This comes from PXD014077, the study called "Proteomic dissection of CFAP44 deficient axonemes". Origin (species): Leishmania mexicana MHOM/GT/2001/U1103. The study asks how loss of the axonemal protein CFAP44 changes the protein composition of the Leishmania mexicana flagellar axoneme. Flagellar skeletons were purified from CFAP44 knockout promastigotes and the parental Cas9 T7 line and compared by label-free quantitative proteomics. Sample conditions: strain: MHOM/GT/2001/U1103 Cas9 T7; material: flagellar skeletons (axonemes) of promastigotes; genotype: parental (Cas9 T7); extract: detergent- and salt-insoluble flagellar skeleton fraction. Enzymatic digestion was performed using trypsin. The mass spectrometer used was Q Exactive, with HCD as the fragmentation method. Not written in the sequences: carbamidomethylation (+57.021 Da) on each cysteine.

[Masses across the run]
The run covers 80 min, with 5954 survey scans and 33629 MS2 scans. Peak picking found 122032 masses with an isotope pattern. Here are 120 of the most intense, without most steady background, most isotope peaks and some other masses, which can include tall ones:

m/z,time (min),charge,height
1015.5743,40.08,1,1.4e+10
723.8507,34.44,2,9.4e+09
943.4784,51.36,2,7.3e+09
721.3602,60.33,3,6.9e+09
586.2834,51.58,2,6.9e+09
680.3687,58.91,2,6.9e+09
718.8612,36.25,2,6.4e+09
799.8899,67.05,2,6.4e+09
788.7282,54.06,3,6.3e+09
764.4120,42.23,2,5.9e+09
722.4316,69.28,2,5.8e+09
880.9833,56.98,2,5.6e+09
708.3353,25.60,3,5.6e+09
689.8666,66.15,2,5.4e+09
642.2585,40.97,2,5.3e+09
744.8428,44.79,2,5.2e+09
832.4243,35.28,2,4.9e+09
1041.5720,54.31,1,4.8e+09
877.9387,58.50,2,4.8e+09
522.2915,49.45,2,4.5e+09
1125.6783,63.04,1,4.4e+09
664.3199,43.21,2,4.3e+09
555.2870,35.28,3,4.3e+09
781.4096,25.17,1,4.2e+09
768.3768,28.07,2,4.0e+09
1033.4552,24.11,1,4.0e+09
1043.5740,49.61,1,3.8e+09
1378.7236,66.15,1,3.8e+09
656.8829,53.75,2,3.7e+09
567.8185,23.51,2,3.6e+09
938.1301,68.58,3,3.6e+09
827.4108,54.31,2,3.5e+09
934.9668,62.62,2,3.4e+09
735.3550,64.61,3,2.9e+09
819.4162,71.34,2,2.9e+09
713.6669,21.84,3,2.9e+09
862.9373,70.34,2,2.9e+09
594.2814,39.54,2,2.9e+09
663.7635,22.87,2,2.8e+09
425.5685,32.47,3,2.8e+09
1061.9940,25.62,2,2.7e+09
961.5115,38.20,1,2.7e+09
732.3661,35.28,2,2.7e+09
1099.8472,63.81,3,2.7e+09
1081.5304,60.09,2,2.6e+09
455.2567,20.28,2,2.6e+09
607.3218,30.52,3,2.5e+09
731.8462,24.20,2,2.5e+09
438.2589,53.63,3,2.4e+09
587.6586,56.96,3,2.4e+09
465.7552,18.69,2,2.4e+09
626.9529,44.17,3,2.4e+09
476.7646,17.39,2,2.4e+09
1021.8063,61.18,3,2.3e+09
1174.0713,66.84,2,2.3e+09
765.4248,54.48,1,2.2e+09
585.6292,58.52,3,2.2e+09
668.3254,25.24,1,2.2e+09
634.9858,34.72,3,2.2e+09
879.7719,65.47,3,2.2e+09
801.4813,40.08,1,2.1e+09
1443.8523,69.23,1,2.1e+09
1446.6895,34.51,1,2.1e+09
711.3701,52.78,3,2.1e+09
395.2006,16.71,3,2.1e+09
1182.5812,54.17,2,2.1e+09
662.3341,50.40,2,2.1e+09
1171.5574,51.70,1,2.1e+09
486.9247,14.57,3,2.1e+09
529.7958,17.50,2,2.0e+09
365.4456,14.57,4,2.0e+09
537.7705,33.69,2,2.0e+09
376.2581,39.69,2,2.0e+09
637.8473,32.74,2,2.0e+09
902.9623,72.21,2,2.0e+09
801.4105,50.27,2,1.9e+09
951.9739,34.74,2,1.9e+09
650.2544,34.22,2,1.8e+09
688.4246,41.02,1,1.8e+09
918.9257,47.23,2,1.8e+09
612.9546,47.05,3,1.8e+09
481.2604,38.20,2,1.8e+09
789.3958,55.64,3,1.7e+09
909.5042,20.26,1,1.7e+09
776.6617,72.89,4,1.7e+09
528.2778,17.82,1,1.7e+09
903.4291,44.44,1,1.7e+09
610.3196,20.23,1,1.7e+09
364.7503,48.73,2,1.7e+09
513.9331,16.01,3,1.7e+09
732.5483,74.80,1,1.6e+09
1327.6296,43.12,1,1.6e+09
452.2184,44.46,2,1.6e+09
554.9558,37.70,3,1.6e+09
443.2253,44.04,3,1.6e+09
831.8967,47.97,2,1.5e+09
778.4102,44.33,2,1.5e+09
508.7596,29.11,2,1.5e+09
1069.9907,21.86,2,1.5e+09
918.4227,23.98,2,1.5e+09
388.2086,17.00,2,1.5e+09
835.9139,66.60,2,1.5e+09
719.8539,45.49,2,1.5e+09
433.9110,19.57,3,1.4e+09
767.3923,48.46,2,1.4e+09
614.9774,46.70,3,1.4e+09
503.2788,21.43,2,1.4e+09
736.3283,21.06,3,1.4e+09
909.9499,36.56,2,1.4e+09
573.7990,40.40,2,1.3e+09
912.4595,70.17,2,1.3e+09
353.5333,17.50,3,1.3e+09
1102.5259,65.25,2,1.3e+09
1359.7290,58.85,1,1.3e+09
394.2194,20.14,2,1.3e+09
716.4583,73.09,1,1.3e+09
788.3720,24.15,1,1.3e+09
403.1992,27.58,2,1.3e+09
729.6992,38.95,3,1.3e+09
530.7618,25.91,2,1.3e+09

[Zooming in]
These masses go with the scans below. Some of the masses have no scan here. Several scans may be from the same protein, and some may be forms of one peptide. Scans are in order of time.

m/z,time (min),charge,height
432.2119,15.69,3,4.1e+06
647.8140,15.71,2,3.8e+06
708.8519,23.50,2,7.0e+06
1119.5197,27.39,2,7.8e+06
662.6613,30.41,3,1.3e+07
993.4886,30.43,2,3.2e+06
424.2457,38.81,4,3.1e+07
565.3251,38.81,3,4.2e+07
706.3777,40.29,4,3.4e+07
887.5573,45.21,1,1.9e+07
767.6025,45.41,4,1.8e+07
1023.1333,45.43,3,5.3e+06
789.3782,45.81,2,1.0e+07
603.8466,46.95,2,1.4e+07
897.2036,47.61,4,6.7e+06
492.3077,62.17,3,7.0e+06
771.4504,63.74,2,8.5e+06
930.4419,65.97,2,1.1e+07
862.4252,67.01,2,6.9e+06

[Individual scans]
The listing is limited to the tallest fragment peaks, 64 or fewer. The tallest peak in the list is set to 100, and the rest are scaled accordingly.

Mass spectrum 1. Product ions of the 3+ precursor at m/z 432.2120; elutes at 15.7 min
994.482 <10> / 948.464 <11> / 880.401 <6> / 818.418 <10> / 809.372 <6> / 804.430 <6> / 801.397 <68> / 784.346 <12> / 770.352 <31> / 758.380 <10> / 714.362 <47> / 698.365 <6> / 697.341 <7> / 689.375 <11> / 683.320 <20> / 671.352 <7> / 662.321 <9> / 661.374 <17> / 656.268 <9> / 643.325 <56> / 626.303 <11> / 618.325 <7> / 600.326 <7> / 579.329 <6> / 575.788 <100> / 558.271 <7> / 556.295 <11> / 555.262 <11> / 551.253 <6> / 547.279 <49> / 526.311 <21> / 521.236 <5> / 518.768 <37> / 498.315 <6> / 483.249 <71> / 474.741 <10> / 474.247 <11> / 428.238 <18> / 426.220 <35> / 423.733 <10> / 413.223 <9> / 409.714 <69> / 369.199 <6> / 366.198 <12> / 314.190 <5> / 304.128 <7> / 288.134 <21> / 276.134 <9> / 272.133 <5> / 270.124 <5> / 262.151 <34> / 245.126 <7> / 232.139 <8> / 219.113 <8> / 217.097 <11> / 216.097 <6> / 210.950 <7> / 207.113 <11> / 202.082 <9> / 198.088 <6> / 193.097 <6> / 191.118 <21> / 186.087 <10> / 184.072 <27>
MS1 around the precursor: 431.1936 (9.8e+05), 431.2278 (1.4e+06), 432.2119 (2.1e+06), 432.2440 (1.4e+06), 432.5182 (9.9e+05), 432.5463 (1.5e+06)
Sequences that fit:
- GSGGAFSASQNRR (high, 99%)
Labelled peaks:
y6++	366.198
y7 +S	818.418
y7++	409.714
y8++ +F	483.249
y9++ +A	518.768
y10++ +G	547.279
y11++ +G	575.788
b3 +GSG	202.082
y2-NH3	314.190
y3-NH3	428.238
y4-NH3	556.295
y5-NH3	643.325
y6-NH3	714.362
y7-NH3	801.397
y8-NH3	948.464
y8-H2O++	474.247
y8-NH3++	474.741
b3-H2O	184.072
int GGA	186.087
int AF-CO	191.118
int SQ-H2O	198.088
int SQ	216.097
int AF	219.113
int GAF	276.134

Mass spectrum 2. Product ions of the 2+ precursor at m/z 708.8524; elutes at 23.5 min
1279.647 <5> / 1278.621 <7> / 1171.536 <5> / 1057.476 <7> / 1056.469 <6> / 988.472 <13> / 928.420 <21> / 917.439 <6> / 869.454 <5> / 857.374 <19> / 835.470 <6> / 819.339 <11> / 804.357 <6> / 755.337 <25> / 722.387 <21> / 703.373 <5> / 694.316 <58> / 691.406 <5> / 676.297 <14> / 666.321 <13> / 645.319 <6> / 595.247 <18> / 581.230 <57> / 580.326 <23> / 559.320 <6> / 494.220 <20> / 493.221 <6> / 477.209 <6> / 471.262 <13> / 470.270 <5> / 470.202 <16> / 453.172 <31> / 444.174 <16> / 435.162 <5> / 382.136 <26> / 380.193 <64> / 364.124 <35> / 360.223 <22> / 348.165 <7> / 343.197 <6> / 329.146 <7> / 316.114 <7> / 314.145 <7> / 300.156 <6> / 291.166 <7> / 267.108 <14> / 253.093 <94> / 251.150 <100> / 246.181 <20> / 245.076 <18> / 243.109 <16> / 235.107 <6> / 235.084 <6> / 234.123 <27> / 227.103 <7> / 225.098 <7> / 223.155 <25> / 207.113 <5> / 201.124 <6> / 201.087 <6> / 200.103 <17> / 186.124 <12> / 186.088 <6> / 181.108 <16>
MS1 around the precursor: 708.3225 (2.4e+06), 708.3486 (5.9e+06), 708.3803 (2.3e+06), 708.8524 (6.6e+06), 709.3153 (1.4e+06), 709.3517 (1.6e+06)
Sequences that fit:
- HDEAQIYAQNVK as its M+1 isotope (high, 99%)
Labelled peaks:
y2 +VK	246.181
y3 +N	360.223
y5 +AQ	559.320
y6 +Y	722.387
y7 +I	835.470
y11	1278.621
b2 +HD	253.093
b3 +E	382.136
b4 +A	453.172
b5 +Q	581.230
b6 +I	694.316
b7 +Y	857.374
b8 +A	928.420
b9 +Q	1056.469
y3-NH3	343.197
y4-H2O	470.270
y4-NH3	471.262
b2-H2O	235.084
b3-H2O	364.124
b4-H2O	435.162
b6-H2O	676.297
a2	225.098
a6	666.321
int AQ	200.103
int EA	201.087
int YA-CO	207.113
int YA	235.107
int QN	243.109
int DE	245.076
int AQN	314.145
int DEA	316.114
int EAQ	329.146
int DEAQ	444.174
int YAQN	477.209
b9 M+1	1057.476

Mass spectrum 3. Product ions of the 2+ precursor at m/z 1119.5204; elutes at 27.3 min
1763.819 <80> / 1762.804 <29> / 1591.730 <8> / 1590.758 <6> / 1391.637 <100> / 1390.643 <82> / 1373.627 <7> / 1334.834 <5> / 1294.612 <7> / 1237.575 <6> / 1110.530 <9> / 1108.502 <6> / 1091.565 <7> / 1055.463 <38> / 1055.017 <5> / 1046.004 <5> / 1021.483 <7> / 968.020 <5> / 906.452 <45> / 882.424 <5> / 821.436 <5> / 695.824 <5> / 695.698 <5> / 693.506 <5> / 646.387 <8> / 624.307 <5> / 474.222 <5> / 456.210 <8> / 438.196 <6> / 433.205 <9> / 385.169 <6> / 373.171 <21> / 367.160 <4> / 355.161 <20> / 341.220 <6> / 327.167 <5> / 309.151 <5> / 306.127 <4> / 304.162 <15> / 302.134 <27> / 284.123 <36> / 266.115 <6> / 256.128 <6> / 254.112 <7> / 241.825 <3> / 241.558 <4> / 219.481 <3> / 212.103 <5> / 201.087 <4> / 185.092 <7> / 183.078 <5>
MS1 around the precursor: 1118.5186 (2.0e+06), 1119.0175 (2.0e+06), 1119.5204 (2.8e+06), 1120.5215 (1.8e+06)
Sequences that fit:
- ATEATPSSTPGGASDSTATIEER as its M+2 isotope (fairly high, 90%)
Labelled peaks:
y2 +ER	304.162
y3 +E	433.205
y8	906.452
y9 +D	1021.483
y10 +S	1108.502
y14	1390.643
y14++	695.824
y18	1762.804
b3 +ATE	302.134
b4 +A	373.171
b5 +T	474.222
y14-NH3	1373.627
b3-H2O	284.123
b4-H2O	355.161
b5-H2O	456.210
int EA-H2O	183.078
int PS	185.092
int EA	201.087
int PGG	212.103
int TPG	256.128
y14 M+1	1391.637
y18 M+1	1763.819

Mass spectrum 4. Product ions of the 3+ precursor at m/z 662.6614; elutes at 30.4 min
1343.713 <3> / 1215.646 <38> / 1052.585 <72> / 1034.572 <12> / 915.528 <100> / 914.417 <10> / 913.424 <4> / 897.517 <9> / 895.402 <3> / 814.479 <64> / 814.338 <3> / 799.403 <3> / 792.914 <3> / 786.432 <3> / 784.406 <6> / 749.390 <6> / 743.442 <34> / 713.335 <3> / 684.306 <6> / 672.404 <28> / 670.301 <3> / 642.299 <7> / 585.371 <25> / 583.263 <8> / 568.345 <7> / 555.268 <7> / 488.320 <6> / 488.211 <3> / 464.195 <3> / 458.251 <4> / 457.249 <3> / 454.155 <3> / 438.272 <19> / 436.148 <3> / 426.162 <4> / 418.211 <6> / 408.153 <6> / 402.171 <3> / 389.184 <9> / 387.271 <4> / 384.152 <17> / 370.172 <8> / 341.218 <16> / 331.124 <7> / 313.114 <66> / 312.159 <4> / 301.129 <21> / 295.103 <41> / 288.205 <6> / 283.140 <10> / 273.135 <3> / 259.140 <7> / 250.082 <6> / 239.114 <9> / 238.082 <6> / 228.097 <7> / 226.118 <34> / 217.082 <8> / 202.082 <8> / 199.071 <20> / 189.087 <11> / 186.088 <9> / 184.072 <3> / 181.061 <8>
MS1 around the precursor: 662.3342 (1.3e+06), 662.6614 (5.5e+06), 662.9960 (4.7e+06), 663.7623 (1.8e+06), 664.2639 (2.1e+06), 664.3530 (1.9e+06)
Sequences that fit:
- ESNASGPQYHTAASPTVLR (high, 99%)
Labelled peaks:
y2 +LR	288.205
y3 +V	387.271
y4 +T	488.320
y5 +P	585.371
y6 +S	672.404
y7 +A	743.442
y8 +A	814.479
y9 +T	915.528
y10 +H	1052.585
y11 +Y	1215.646
y12 +Q	1343.713
y14++ +GP	749.390
y15++ +S	792.914
b2 +ES	217.082
b3 +N	331.124
y5-NH3	568.345
y9-H2O	897.517
y10-H2O	1034.572
y15-NH3++	784.406
b2-H2O	199.071
b3-H2O	313.114
b4-H2O	384.152
a2	189.087
int SN-H2O	184.072
int NA	186.088
int SN	202.082
int PQ	226.118
int HT	239.114
int YH-CO	273.135
int GPQ	283.140
int YH	301.129
int SGPQ	370.172
int PQY	389.184

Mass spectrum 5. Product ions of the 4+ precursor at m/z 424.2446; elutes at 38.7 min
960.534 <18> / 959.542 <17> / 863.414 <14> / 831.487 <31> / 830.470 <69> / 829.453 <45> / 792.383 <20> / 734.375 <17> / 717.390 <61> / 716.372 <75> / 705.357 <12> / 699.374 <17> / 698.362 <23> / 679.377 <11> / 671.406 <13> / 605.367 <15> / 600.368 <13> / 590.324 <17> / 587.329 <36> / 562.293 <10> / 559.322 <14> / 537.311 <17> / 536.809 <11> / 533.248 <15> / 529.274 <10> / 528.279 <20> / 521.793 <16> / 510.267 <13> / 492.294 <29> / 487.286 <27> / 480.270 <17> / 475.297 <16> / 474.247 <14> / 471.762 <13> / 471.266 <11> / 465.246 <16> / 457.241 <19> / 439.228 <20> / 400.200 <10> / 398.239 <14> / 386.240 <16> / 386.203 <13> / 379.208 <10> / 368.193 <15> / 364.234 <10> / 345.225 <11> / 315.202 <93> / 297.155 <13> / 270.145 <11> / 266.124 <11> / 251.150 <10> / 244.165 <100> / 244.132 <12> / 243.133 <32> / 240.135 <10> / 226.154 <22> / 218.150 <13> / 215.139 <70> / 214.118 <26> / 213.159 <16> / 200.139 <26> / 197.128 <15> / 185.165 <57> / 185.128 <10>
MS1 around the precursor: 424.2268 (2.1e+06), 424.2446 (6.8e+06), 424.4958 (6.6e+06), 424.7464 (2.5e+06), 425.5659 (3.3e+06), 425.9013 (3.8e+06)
Sequences that fit:
- ILHQLLLASDDTARK (fairly high, 90%)
Labelled peaks:
y4	475.297
y5 +D	590.324
y6 +D	705.357
y7 +S	792.383
y8 +A	863.414
b3 +ILH	364.234
b4 +Q	492.294
b5 +L	605.367

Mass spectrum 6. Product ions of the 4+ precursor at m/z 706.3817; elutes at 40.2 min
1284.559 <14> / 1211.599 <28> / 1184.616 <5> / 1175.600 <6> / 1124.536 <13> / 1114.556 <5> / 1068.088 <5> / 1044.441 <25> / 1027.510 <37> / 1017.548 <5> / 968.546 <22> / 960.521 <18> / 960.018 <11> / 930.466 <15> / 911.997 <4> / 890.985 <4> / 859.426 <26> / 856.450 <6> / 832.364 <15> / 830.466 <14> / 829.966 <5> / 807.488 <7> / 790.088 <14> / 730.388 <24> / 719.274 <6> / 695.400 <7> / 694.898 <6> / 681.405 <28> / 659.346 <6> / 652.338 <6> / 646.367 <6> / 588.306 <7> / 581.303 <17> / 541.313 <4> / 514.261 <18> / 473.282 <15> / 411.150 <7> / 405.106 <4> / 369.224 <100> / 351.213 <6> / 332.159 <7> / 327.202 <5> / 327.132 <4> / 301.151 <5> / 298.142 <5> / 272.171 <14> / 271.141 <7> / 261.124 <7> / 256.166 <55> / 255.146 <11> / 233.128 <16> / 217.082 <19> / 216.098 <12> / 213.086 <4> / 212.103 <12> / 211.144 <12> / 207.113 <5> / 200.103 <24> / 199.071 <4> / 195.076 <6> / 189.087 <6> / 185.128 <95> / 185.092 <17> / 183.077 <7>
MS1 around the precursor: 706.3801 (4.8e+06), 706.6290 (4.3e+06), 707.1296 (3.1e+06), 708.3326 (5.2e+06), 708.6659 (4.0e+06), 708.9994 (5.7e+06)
Sequences that fit:
- IAAAQTDTNPYAAQPARPFRPALQPR as its M+1 isotope (medium, 75%)
- IAAAQTDTN[Deamidated]PYAAQPARPFRPALQPR (very low, 10%)
Deamidation and a 13C precursor both add about 1 Da.
Labelled peaks (top candidate):
y2 +PR	272.171
y6	681.405
y9++ +PFR	541.313
y17++	968.546
b2 +IA	185.128
b3 +A	256.166
b4 +A	327.202
y2-NH3	255.146
y11-NH3++	646.367
y12-NH3++	694.898
y15-NH3++	829.966
y17-NH3++	960.018
y21-NH3++	1175.600
int AAQ	271.141
int AQT	301.151
int PYA	332.159
y12-NH3++ M+1	695.400
y15-NH3++ M+1	830.466
y17-NH3++ M+1	960.521

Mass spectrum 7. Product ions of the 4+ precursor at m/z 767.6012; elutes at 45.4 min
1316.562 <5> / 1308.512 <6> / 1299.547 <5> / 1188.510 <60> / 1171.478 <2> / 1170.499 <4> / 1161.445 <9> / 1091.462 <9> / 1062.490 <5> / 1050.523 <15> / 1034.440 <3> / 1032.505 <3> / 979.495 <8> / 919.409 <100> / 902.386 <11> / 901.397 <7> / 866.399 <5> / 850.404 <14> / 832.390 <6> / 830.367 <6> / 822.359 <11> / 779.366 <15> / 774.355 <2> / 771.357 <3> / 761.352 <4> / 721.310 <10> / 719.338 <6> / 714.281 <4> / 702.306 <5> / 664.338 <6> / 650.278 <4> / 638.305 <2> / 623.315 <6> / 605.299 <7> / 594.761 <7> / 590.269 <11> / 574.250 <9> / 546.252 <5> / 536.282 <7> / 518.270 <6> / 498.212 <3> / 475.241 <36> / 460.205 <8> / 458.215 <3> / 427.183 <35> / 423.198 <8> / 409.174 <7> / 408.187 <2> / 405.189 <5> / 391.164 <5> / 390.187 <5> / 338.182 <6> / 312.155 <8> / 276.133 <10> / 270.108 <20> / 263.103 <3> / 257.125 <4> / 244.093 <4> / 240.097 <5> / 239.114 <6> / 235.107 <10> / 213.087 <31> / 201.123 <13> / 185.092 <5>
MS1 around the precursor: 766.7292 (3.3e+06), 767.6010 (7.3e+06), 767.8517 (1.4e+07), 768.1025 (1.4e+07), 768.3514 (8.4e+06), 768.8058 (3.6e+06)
Sequences that fit:
- LSPSHTIQDAPDVDFQQPGDPTMDHYR (high, 99%)
Labelled peaks:
y2 +YR	338.182
y3 +H	475.241
y4 +D	590.269
y5 +M	721.310
y6 +T	822.359
y7 +P	919.409
y7++	460.205
y8 +D	1034.440
y9 +G	1091.462
y10 +P	1188.510
y10++	594.761
y11 +Q	1316.562
b2 +LS	201.123
b6	623.315
b9 +IQD	979.495
b10 +A	1050.523
y3-NH3	458.215
y7-H2O	901.397
y7-NH3	902.386
y10-H2O	1170.499
y10-NH3	1171.478
y11-NH3	1299.547
y11-NH3++	650.278
b6-H2O	605.299
b10-H2O	1032.505
int SP	185.092
int PD	213.087
int DF-CO	235.107
int HT	239.114
int QD	244.093
int QQ	257.125
int DF	263.103
int PGD	270.108
int FQ	276.133
int PDV	312.155
int DFQ	391.164
int PSHT	423.198
int PDVD	427.183
int PSHTI	536.282
int PDVDF	574.250
int PSHTIQ	664.338
int PDVDFQ	702.306

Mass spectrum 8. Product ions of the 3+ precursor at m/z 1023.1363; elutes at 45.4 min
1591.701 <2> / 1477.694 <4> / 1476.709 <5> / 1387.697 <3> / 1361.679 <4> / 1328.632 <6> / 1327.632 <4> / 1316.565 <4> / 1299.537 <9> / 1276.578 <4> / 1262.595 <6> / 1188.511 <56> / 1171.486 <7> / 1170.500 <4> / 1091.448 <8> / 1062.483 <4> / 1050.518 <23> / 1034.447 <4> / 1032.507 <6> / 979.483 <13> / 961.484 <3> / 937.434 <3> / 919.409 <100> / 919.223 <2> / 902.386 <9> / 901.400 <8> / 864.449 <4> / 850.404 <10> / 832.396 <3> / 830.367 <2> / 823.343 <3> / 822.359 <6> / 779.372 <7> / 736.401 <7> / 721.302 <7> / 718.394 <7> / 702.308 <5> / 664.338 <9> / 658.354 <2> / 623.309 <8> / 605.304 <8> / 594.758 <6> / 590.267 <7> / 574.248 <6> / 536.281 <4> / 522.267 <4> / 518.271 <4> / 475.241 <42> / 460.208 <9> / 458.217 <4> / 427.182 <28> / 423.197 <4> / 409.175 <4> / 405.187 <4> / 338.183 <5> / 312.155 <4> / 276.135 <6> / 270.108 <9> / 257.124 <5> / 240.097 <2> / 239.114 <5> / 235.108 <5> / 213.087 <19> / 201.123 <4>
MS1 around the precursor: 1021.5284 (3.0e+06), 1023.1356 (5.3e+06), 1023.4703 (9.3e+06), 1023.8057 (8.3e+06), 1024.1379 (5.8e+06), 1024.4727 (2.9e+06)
Same neutral mass as scan 7, at another charge and at about the same time. The peaks in common include scan 7's y6, y7, y7++, y8, y9, y10, y10++ and y11.
Sequences that fit:
- LSPSHTIQDAPDVDFQQPGDPTMDHYR (high, 99%)
Labelled peaks:
y2 +YR	338.183
y3 +H	475.241
y4 +D	590.267
y5 +M	721.302
y6 +T	822.359
y7 +P	919.409
y7++	460.208
y8 +D	1034.447
y9 +G	1091.448
y10 +P	1188.511
y10++	594.758
y11 +Q	1316.565
y13 +FQ	1591.701
b2 +LS	201.123
b5 +PSH	522.267
b6 +T	623.309
b7 +I	736.401
b8 +Q	864.449
b9 +D	979.483
b10 +A	1050.518
b12 +PD	1262.595
b13 +V	1361.679
b14 +D	1476.709
y3-NH3	458.217
y7-H2O	901.400
y7-NH3	902.386
y10-H2O	1170.500
y10-NH3	1171.486
y11-NH3	1299.537
b6-H2O	605.304
b7-H2O	718.394
b9-H2O	961.484
b10-H2O	1032.507
int PD	213.087
int HT	239.114
int QQ	257.124
int PGD	270.108
int FQ	276.135
int PDV	312.155
int PSHT	423.197
int PDVD	427.182
int PSHTI	536.281
int PDVDF	574.248
int PSHTIQ	664.338
int PDVDFQ	702.308

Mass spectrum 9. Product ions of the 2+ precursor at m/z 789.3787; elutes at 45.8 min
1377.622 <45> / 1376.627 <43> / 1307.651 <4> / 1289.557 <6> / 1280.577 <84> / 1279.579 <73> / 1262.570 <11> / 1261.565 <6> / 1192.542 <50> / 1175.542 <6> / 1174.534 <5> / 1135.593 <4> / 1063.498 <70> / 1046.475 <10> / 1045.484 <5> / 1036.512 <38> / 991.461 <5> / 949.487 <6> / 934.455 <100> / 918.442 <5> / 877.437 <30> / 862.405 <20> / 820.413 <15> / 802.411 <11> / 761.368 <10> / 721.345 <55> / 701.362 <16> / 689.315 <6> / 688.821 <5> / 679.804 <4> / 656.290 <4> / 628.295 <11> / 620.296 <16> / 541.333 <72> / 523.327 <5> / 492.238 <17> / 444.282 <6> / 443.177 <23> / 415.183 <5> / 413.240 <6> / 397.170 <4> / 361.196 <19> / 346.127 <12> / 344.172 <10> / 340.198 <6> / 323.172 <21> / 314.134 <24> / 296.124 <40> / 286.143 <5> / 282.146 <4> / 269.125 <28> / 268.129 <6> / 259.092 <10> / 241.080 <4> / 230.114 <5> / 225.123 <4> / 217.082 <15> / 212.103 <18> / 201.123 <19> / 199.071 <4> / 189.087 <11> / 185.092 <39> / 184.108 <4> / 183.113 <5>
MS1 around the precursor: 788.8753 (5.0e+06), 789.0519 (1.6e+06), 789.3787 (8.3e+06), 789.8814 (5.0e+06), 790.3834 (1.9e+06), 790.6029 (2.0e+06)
Sequences that fit:
- VTPSEEGGVTQMWR as its M+1 isotope (high, 99%)
Labelled peaks:
y2 +WR	361.196
y3 +M	492.238
y4 +Q	620.296
y5 +T	721.345
y6 +V	820.413
y7 +G	877.437
y8 +G	934.455
y9 +E	1063.498
y10 +E	1192.542
y11 +S	1279.579
y12 +P	1376.627
y12++	688.821
b2 +VT	201.123
y2-NH3	344.172
y9-H2O	1045.484
y9-NH3	1046.475
y10-H2O	1174.534
y11-H2O	1261.565
b2-H2O	183.113
int PS	185.092
int SE-CO	189.087
int SE-H2O	199.071
int TQ-H2O	212.103
int SE	217.082
int TQ	230.114
int EE-H2O	241.080
int EE	259.092
int PSE-H2O	296.124
int PSE	314.134
int SEE	346.127
int TPSE	415.183
int PSEE	443.177
y10-H2O M+1	1175.542
y11-H2O M+1	1262.570
y11 M+1	1280.577
y12 M+1	1377.622

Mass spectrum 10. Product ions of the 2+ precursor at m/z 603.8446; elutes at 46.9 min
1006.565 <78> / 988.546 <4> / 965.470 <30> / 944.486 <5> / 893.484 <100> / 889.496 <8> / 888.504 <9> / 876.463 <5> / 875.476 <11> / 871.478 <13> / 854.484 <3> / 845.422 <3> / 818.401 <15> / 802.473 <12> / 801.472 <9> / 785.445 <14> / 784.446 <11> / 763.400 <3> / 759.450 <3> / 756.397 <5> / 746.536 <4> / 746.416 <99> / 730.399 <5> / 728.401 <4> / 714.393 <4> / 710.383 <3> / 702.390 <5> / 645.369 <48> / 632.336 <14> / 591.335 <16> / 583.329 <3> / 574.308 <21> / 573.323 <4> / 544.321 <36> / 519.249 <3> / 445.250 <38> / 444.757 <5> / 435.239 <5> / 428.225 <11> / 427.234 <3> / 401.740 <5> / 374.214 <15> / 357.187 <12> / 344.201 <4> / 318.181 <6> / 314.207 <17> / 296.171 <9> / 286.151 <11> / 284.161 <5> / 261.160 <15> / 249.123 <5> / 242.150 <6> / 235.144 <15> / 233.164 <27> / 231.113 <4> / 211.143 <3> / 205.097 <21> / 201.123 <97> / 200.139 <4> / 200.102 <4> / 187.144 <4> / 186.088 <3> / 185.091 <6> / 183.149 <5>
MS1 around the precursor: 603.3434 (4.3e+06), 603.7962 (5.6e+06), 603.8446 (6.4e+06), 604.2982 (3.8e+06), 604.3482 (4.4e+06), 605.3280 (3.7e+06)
Sequences that fit:
- TVLFTTVAAQR (high, 99%)
Labelled peaks:
y3 +AQR	374.214
y4 +A	445.250
y5 +V	544.321
y6 +T	645.369
y7 +T	746.416
y8 +F	893.484
y9 +L	1006.565
b2 +TV	201.123
b3 +L	314.207
y2-NH3	286.151
y3-NH3	357.187
y4-NH3	428.225
y7-H2O	728.401
y8-H2O	875.476
y8-NH3	876.463
y9-H2O	988.546
int AQ	200.102
int FT-H2O	231.113
int LF-CO	233.164
int VAA	242.150
int FT	249.123
int LF	261.160

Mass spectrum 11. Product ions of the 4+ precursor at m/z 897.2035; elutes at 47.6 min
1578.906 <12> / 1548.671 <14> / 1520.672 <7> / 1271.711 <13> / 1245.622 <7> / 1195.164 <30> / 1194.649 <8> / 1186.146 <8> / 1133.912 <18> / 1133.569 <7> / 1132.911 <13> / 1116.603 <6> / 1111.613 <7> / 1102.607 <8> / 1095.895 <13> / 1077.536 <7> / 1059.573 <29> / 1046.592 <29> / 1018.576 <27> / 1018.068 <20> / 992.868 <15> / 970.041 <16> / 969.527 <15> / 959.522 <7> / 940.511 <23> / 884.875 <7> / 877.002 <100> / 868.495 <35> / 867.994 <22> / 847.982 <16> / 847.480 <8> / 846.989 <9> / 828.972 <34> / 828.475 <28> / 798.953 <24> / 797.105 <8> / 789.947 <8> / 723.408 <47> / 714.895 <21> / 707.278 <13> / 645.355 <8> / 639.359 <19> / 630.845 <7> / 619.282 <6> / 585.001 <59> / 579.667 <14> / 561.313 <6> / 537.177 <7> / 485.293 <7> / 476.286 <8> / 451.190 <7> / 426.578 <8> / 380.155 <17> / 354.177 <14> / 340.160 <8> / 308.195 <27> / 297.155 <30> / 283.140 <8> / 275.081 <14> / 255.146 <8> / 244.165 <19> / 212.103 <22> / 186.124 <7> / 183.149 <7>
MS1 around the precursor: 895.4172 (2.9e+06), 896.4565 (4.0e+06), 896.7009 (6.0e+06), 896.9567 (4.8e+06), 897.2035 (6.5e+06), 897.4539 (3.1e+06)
Sequences that fit:
- ADGGCFVQSCLPAQGPGGAPPLPAPQTAPAARPGRR as its M+3 isotope (fairly high, 85%)
Labelled peaks:
y4	485.293
y9++	476.286
y12++ +PQT	639.359
y12+++	426.578
y14++ +PA	723.408
y16++ +PL	828.475
y17++ +P	877.002
y17+++	585.001
y20++ +GGA	969.527
y21++ +P	1018.068
y22++ +G	1046.592
y25++ +PAQ	1194.649
y29+++	959.522
y34+++	1132.911
b7	707.278
b15	1548.671
y12-NH3++	630.845
y14-NH3++	714.895
y17-H2O++	867.994
y17-NH3++	868.495
y25-NH3++	1186.146
int GPG	212.103
int GGC	275.081
int QGP	283.140
int PAQ	297.155
int PPL	308.195
int QGPG	340.160
int PAQG	354.177
y16++ M+1	828.972
y21++ M+1	1018.576

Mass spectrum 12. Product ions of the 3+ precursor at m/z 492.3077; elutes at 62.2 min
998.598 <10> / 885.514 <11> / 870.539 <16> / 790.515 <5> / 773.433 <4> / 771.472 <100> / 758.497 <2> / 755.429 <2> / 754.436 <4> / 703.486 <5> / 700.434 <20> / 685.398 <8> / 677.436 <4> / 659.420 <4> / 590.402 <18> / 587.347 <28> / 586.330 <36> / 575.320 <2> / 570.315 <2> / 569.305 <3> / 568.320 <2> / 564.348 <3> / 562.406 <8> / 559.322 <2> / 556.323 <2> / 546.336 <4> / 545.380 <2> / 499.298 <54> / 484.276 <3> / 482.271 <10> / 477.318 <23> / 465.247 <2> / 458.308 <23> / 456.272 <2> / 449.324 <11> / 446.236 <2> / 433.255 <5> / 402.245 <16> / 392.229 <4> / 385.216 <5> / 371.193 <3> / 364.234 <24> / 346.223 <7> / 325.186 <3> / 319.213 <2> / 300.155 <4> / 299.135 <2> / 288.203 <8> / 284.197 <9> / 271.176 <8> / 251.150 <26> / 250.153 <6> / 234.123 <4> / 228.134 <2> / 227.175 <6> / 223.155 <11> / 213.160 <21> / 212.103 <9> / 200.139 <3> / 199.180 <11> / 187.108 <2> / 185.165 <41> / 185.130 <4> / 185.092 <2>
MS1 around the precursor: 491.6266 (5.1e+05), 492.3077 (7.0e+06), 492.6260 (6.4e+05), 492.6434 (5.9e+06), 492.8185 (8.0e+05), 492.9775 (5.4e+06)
Sequences that fit:
- LLLHLISVSPNLR (fairly high, 95%)
Labelled peaks:
y2 +LR	288.203
y3 +N	402.245
y4 +P	499.298
y4++	250.153
y5 +S	586.330
y6 +V	685.398
y8 +IS	885.514
y9 +L	998.598
b2 +LL	227.175
b4 +LH	477.318
b5 +L	590.402
b6 +I	703.486
b7 +S	790.515
y2-NH3	271.176
y3-NH3	385.216
y4-NH3	482.271
y5-H2O	568.320
y5-NH3	569.305
y10-H2O++	559.322
a2	199.180
a4	449.324
a5	562.406
int SPN	299.135
int PNL	325.186
int LLH	364.234
int SVSP	371.193

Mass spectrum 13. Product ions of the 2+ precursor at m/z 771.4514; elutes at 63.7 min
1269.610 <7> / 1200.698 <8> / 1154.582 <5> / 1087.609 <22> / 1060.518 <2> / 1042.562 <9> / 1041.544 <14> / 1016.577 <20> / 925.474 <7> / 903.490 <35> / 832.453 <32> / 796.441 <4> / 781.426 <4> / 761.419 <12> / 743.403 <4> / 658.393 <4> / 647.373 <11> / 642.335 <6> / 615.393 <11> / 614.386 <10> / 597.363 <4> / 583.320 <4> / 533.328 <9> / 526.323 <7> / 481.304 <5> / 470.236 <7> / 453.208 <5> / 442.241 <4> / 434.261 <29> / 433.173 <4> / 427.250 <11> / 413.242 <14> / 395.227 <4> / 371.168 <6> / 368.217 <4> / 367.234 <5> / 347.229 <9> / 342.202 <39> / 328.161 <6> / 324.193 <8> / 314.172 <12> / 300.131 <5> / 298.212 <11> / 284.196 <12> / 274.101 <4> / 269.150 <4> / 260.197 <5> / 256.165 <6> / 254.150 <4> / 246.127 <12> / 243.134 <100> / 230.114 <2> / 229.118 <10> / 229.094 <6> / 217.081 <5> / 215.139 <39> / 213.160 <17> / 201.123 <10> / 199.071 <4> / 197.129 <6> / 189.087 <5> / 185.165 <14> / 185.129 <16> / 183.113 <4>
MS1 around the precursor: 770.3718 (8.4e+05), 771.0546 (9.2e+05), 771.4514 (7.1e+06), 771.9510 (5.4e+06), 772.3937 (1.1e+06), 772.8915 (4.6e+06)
Sequences that fit:
- LEVLALAANNVSSLK (high, 99%)
Labelled peaks:
y2 +LK	260.197
y3 +S	347.229
y4 +S	434.261
y5 +V	533.328
y6 +N	647.373
y7 +N	761.419
y8 +A	832.453
y9 +A	903.490
y10 +L	1016.577
y11 +A	1087.609
y12 +L	1200.698
b2 +LE	243.134
b3 +V	342.202
b5 +LA	526.323
y7-H2O	743.403
b3-H2O	324.193
a2	215.139
int SL-H2O	183.113
int LA	185.129
int VL-CO	185.165
int SL	201.123
int VL	213.160
int NN	229.094
int EV	229.118
int ALA	256.165
int VLA	284.196
int LAL	298.212
int ANN	300.131
int NNV	328.161
int AANN	371.168
int EVLA	413.242

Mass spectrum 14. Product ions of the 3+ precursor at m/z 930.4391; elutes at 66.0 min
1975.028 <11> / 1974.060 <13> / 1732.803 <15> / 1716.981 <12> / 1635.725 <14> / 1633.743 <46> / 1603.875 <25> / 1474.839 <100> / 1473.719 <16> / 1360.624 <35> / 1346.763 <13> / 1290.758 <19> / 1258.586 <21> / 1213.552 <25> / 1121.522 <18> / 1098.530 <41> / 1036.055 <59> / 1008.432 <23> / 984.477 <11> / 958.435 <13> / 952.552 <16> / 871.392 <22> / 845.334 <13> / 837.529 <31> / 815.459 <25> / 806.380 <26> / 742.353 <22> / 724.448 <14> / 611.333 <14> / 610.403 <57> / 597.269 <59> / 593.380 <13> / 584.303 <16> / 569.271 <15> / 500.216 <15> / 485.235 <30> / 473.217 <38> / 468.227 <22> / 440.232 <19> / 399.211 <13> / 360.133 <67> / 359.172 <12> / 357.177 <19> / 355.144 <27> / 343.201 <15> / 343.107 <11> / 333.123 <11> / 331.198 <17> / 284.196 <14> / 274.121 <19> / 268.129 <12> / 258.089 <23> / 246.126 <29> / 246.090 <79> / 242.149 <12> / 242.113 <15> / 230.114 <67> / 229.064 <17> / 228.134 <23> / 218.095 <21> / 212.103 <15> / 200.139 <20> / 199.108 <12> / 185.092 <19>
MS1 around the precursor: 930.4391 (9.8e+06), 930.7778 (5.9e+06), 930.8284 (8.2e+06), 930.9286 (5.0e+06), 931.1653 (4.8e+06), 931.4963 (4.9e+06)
Sequences that fit:
- NMNLVPTSAQVCLFDNIENQTSHR as its M+1 isotope (low, 60%)
- NMNLVPTSAQ[Deamidated]VCLFDNIENQTSHR (low, 40%)
Deamidation and a 13C precursor both add about 1 Da.
Labelled peaks (top candidate):
y3 +SHR	399.211
y6 +NQT	742.353
y7 +E	871.392
y8 +I	984.477
y9 +N	1098.530
y10 +D	1213.552
y11 +F	1360.624
y12 +L	1473.719
y13 +C	1633.743
y14 +V	1732.803
b2 +NM	246.090
b3 +N	360.133
b4 +L	473.217
b2-NH3	229.064
b3-NH3	343.107
a2	218.095
int NIE	357.177
int MNL	359.172
int IENQ	485.235
int PTSAQV	584.303

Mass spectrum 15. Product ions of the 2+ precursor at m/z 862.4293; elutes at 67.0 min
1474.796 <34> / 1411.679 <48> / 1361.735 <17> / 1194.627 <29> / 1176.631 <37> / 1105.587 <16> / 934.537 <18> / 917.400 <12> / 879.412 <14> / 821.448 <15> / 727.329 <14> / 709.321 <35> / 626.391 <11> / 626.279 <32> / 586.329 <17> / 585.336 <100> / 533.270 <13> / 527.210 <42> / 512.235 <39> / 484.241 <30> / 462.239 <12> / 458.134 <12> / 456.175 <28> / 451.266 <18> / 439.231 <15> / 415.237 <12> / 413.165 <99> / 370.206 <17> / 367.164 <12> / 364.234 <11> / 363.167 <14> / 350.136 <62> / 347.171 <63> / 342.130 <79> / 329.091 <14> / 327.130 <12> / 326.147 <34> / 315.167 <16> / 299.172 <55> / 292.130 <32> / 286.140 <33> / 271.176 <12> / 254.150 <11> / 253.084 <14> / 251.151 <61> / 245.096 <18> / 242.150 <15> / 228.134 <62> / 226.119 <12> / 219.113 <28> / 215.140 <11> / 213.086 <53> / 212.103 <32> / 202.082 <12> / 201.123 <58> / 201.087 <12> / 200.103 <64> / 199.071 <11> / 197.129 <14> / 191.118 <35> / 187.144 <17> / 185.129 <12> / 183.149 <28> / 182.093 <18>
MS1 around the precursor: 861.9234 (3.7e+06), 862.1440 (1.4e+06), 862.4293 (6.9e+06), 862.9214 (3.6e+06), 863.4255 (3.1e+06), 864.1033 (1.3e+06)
Sequences that fit:
- ALQGCEMLQELYLR (fairly high, 90%)
Labelled peaks:
y3 +YLR	451.266
y6 +QEL	821.448
y7 +L	934.537
y9 +EM	1194.627
y11 +GC	1411.679
b2 +AL	185.129
b4 +QG	370.206
y2-NH3	271.176
y9-H2O	1176.631
b5-H2O	512.235

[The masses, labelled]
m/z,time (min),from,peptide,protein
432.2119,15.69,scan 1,GSGGAFSASQNRR,Uncharacterized protein (E9AWC0)
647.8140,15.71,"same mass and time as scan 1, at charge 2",GSGGAFSASQNRR,Uncharacterized protein (E9AWC0)
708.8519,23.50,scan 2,HDEAQIYAQNVK as its M+1 isotope,Uncharacterized protein (E9AWC0)
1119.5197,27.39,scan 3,ATEATPSSTPGGASDSTATIEER as its M+2 isotope,U2A'/phosphoprotein 32 family A C-terminal domain-containing protein (E9ASJ1)
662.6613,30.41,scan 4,ESNASGPQYHTAASPTVLR,Uncharacterized protein (E9AWC0)
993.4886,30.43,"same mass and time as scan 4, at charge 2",ESNASGPQYHTAASPTVLR,Uncharacterized protein (E9AWC0)
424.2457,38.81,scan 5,ILHQLLLASDDTARK,Uncharacterized protein (E9AWC0)
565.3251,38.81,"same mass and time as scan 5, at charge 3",ILHQLLLASDDTARK,Uncharacterized protein (E9AWC0)
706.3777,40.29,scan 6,IAAAQTDTNPYAAQPARPFRPALQPR as its M+1 isotope (uncertain),Uncharacterized protein (E9AWC0)
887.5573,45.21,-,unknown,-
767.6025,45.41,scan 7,LSPSHTIQDAPDVDFQQPGDPTMDHYR,Uncharacterized protein (E9AWC0)
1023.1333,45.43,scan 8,LSPSHTIQDAPDVDFQQPGDPTMDHYR,Uncharacterized protein (E9AWC0)
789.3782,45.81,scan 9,VTPSEEGGVTQMWR as its M+1 isotope,Uncharacterized protein (E9AWC0)
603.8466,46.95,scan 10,TVLFTTVAAQR,U2A'/phosphoprotein 32 family A C-terminal domain-containing protein (E9ASJ1)
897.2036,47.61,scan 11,ADGGCFVQSCLPAQGPGGAPPLPAPQTAPAARPGRR as its M+3 isotope,Uncharacterized protein (E9AWC0)
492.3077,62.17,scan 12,LLLHLISVSPNLR,Uncharacterized protein (E9AWC0)
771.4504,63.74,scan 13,LEVLALAANNVSSLK,U2A'/phosphoprotein 32 family A C-terminal domain-containing protein (E9ASJ1)
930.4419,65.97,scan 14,NMNLVPTSAQVCLFDNIENQTSHR as its M+1 isotope (uncertain),Uncharacterized protein (E9AWC0)
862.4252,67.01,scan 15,ALQGCEMLQELYLR,U2A'/phosphoprotein 32 family A C-terminal domain-containing protein (E9ASJ1)

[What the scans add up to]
- Scans 1, 2, 4, 5, 6, 7, 8, 9, 11, 12 and 14: 10 peptides of Uncharacterized protein (LMXM_23_1025, E9AWC0). These scans cover residues 44-70, 83-109, 112-135, 153-165, 345-357, 369-401, 411-436 and 447-482 of its 557 residues.
- Scans 3, 10, 13 and 15: 4 peptides of U2A'/phosphoprotein 32 family A C-terminal domain-containing protein (LMXM_36_0710, E9ASJ1). These scans cover residues 46-74, 176-198 and 204-214 of its 259 residues.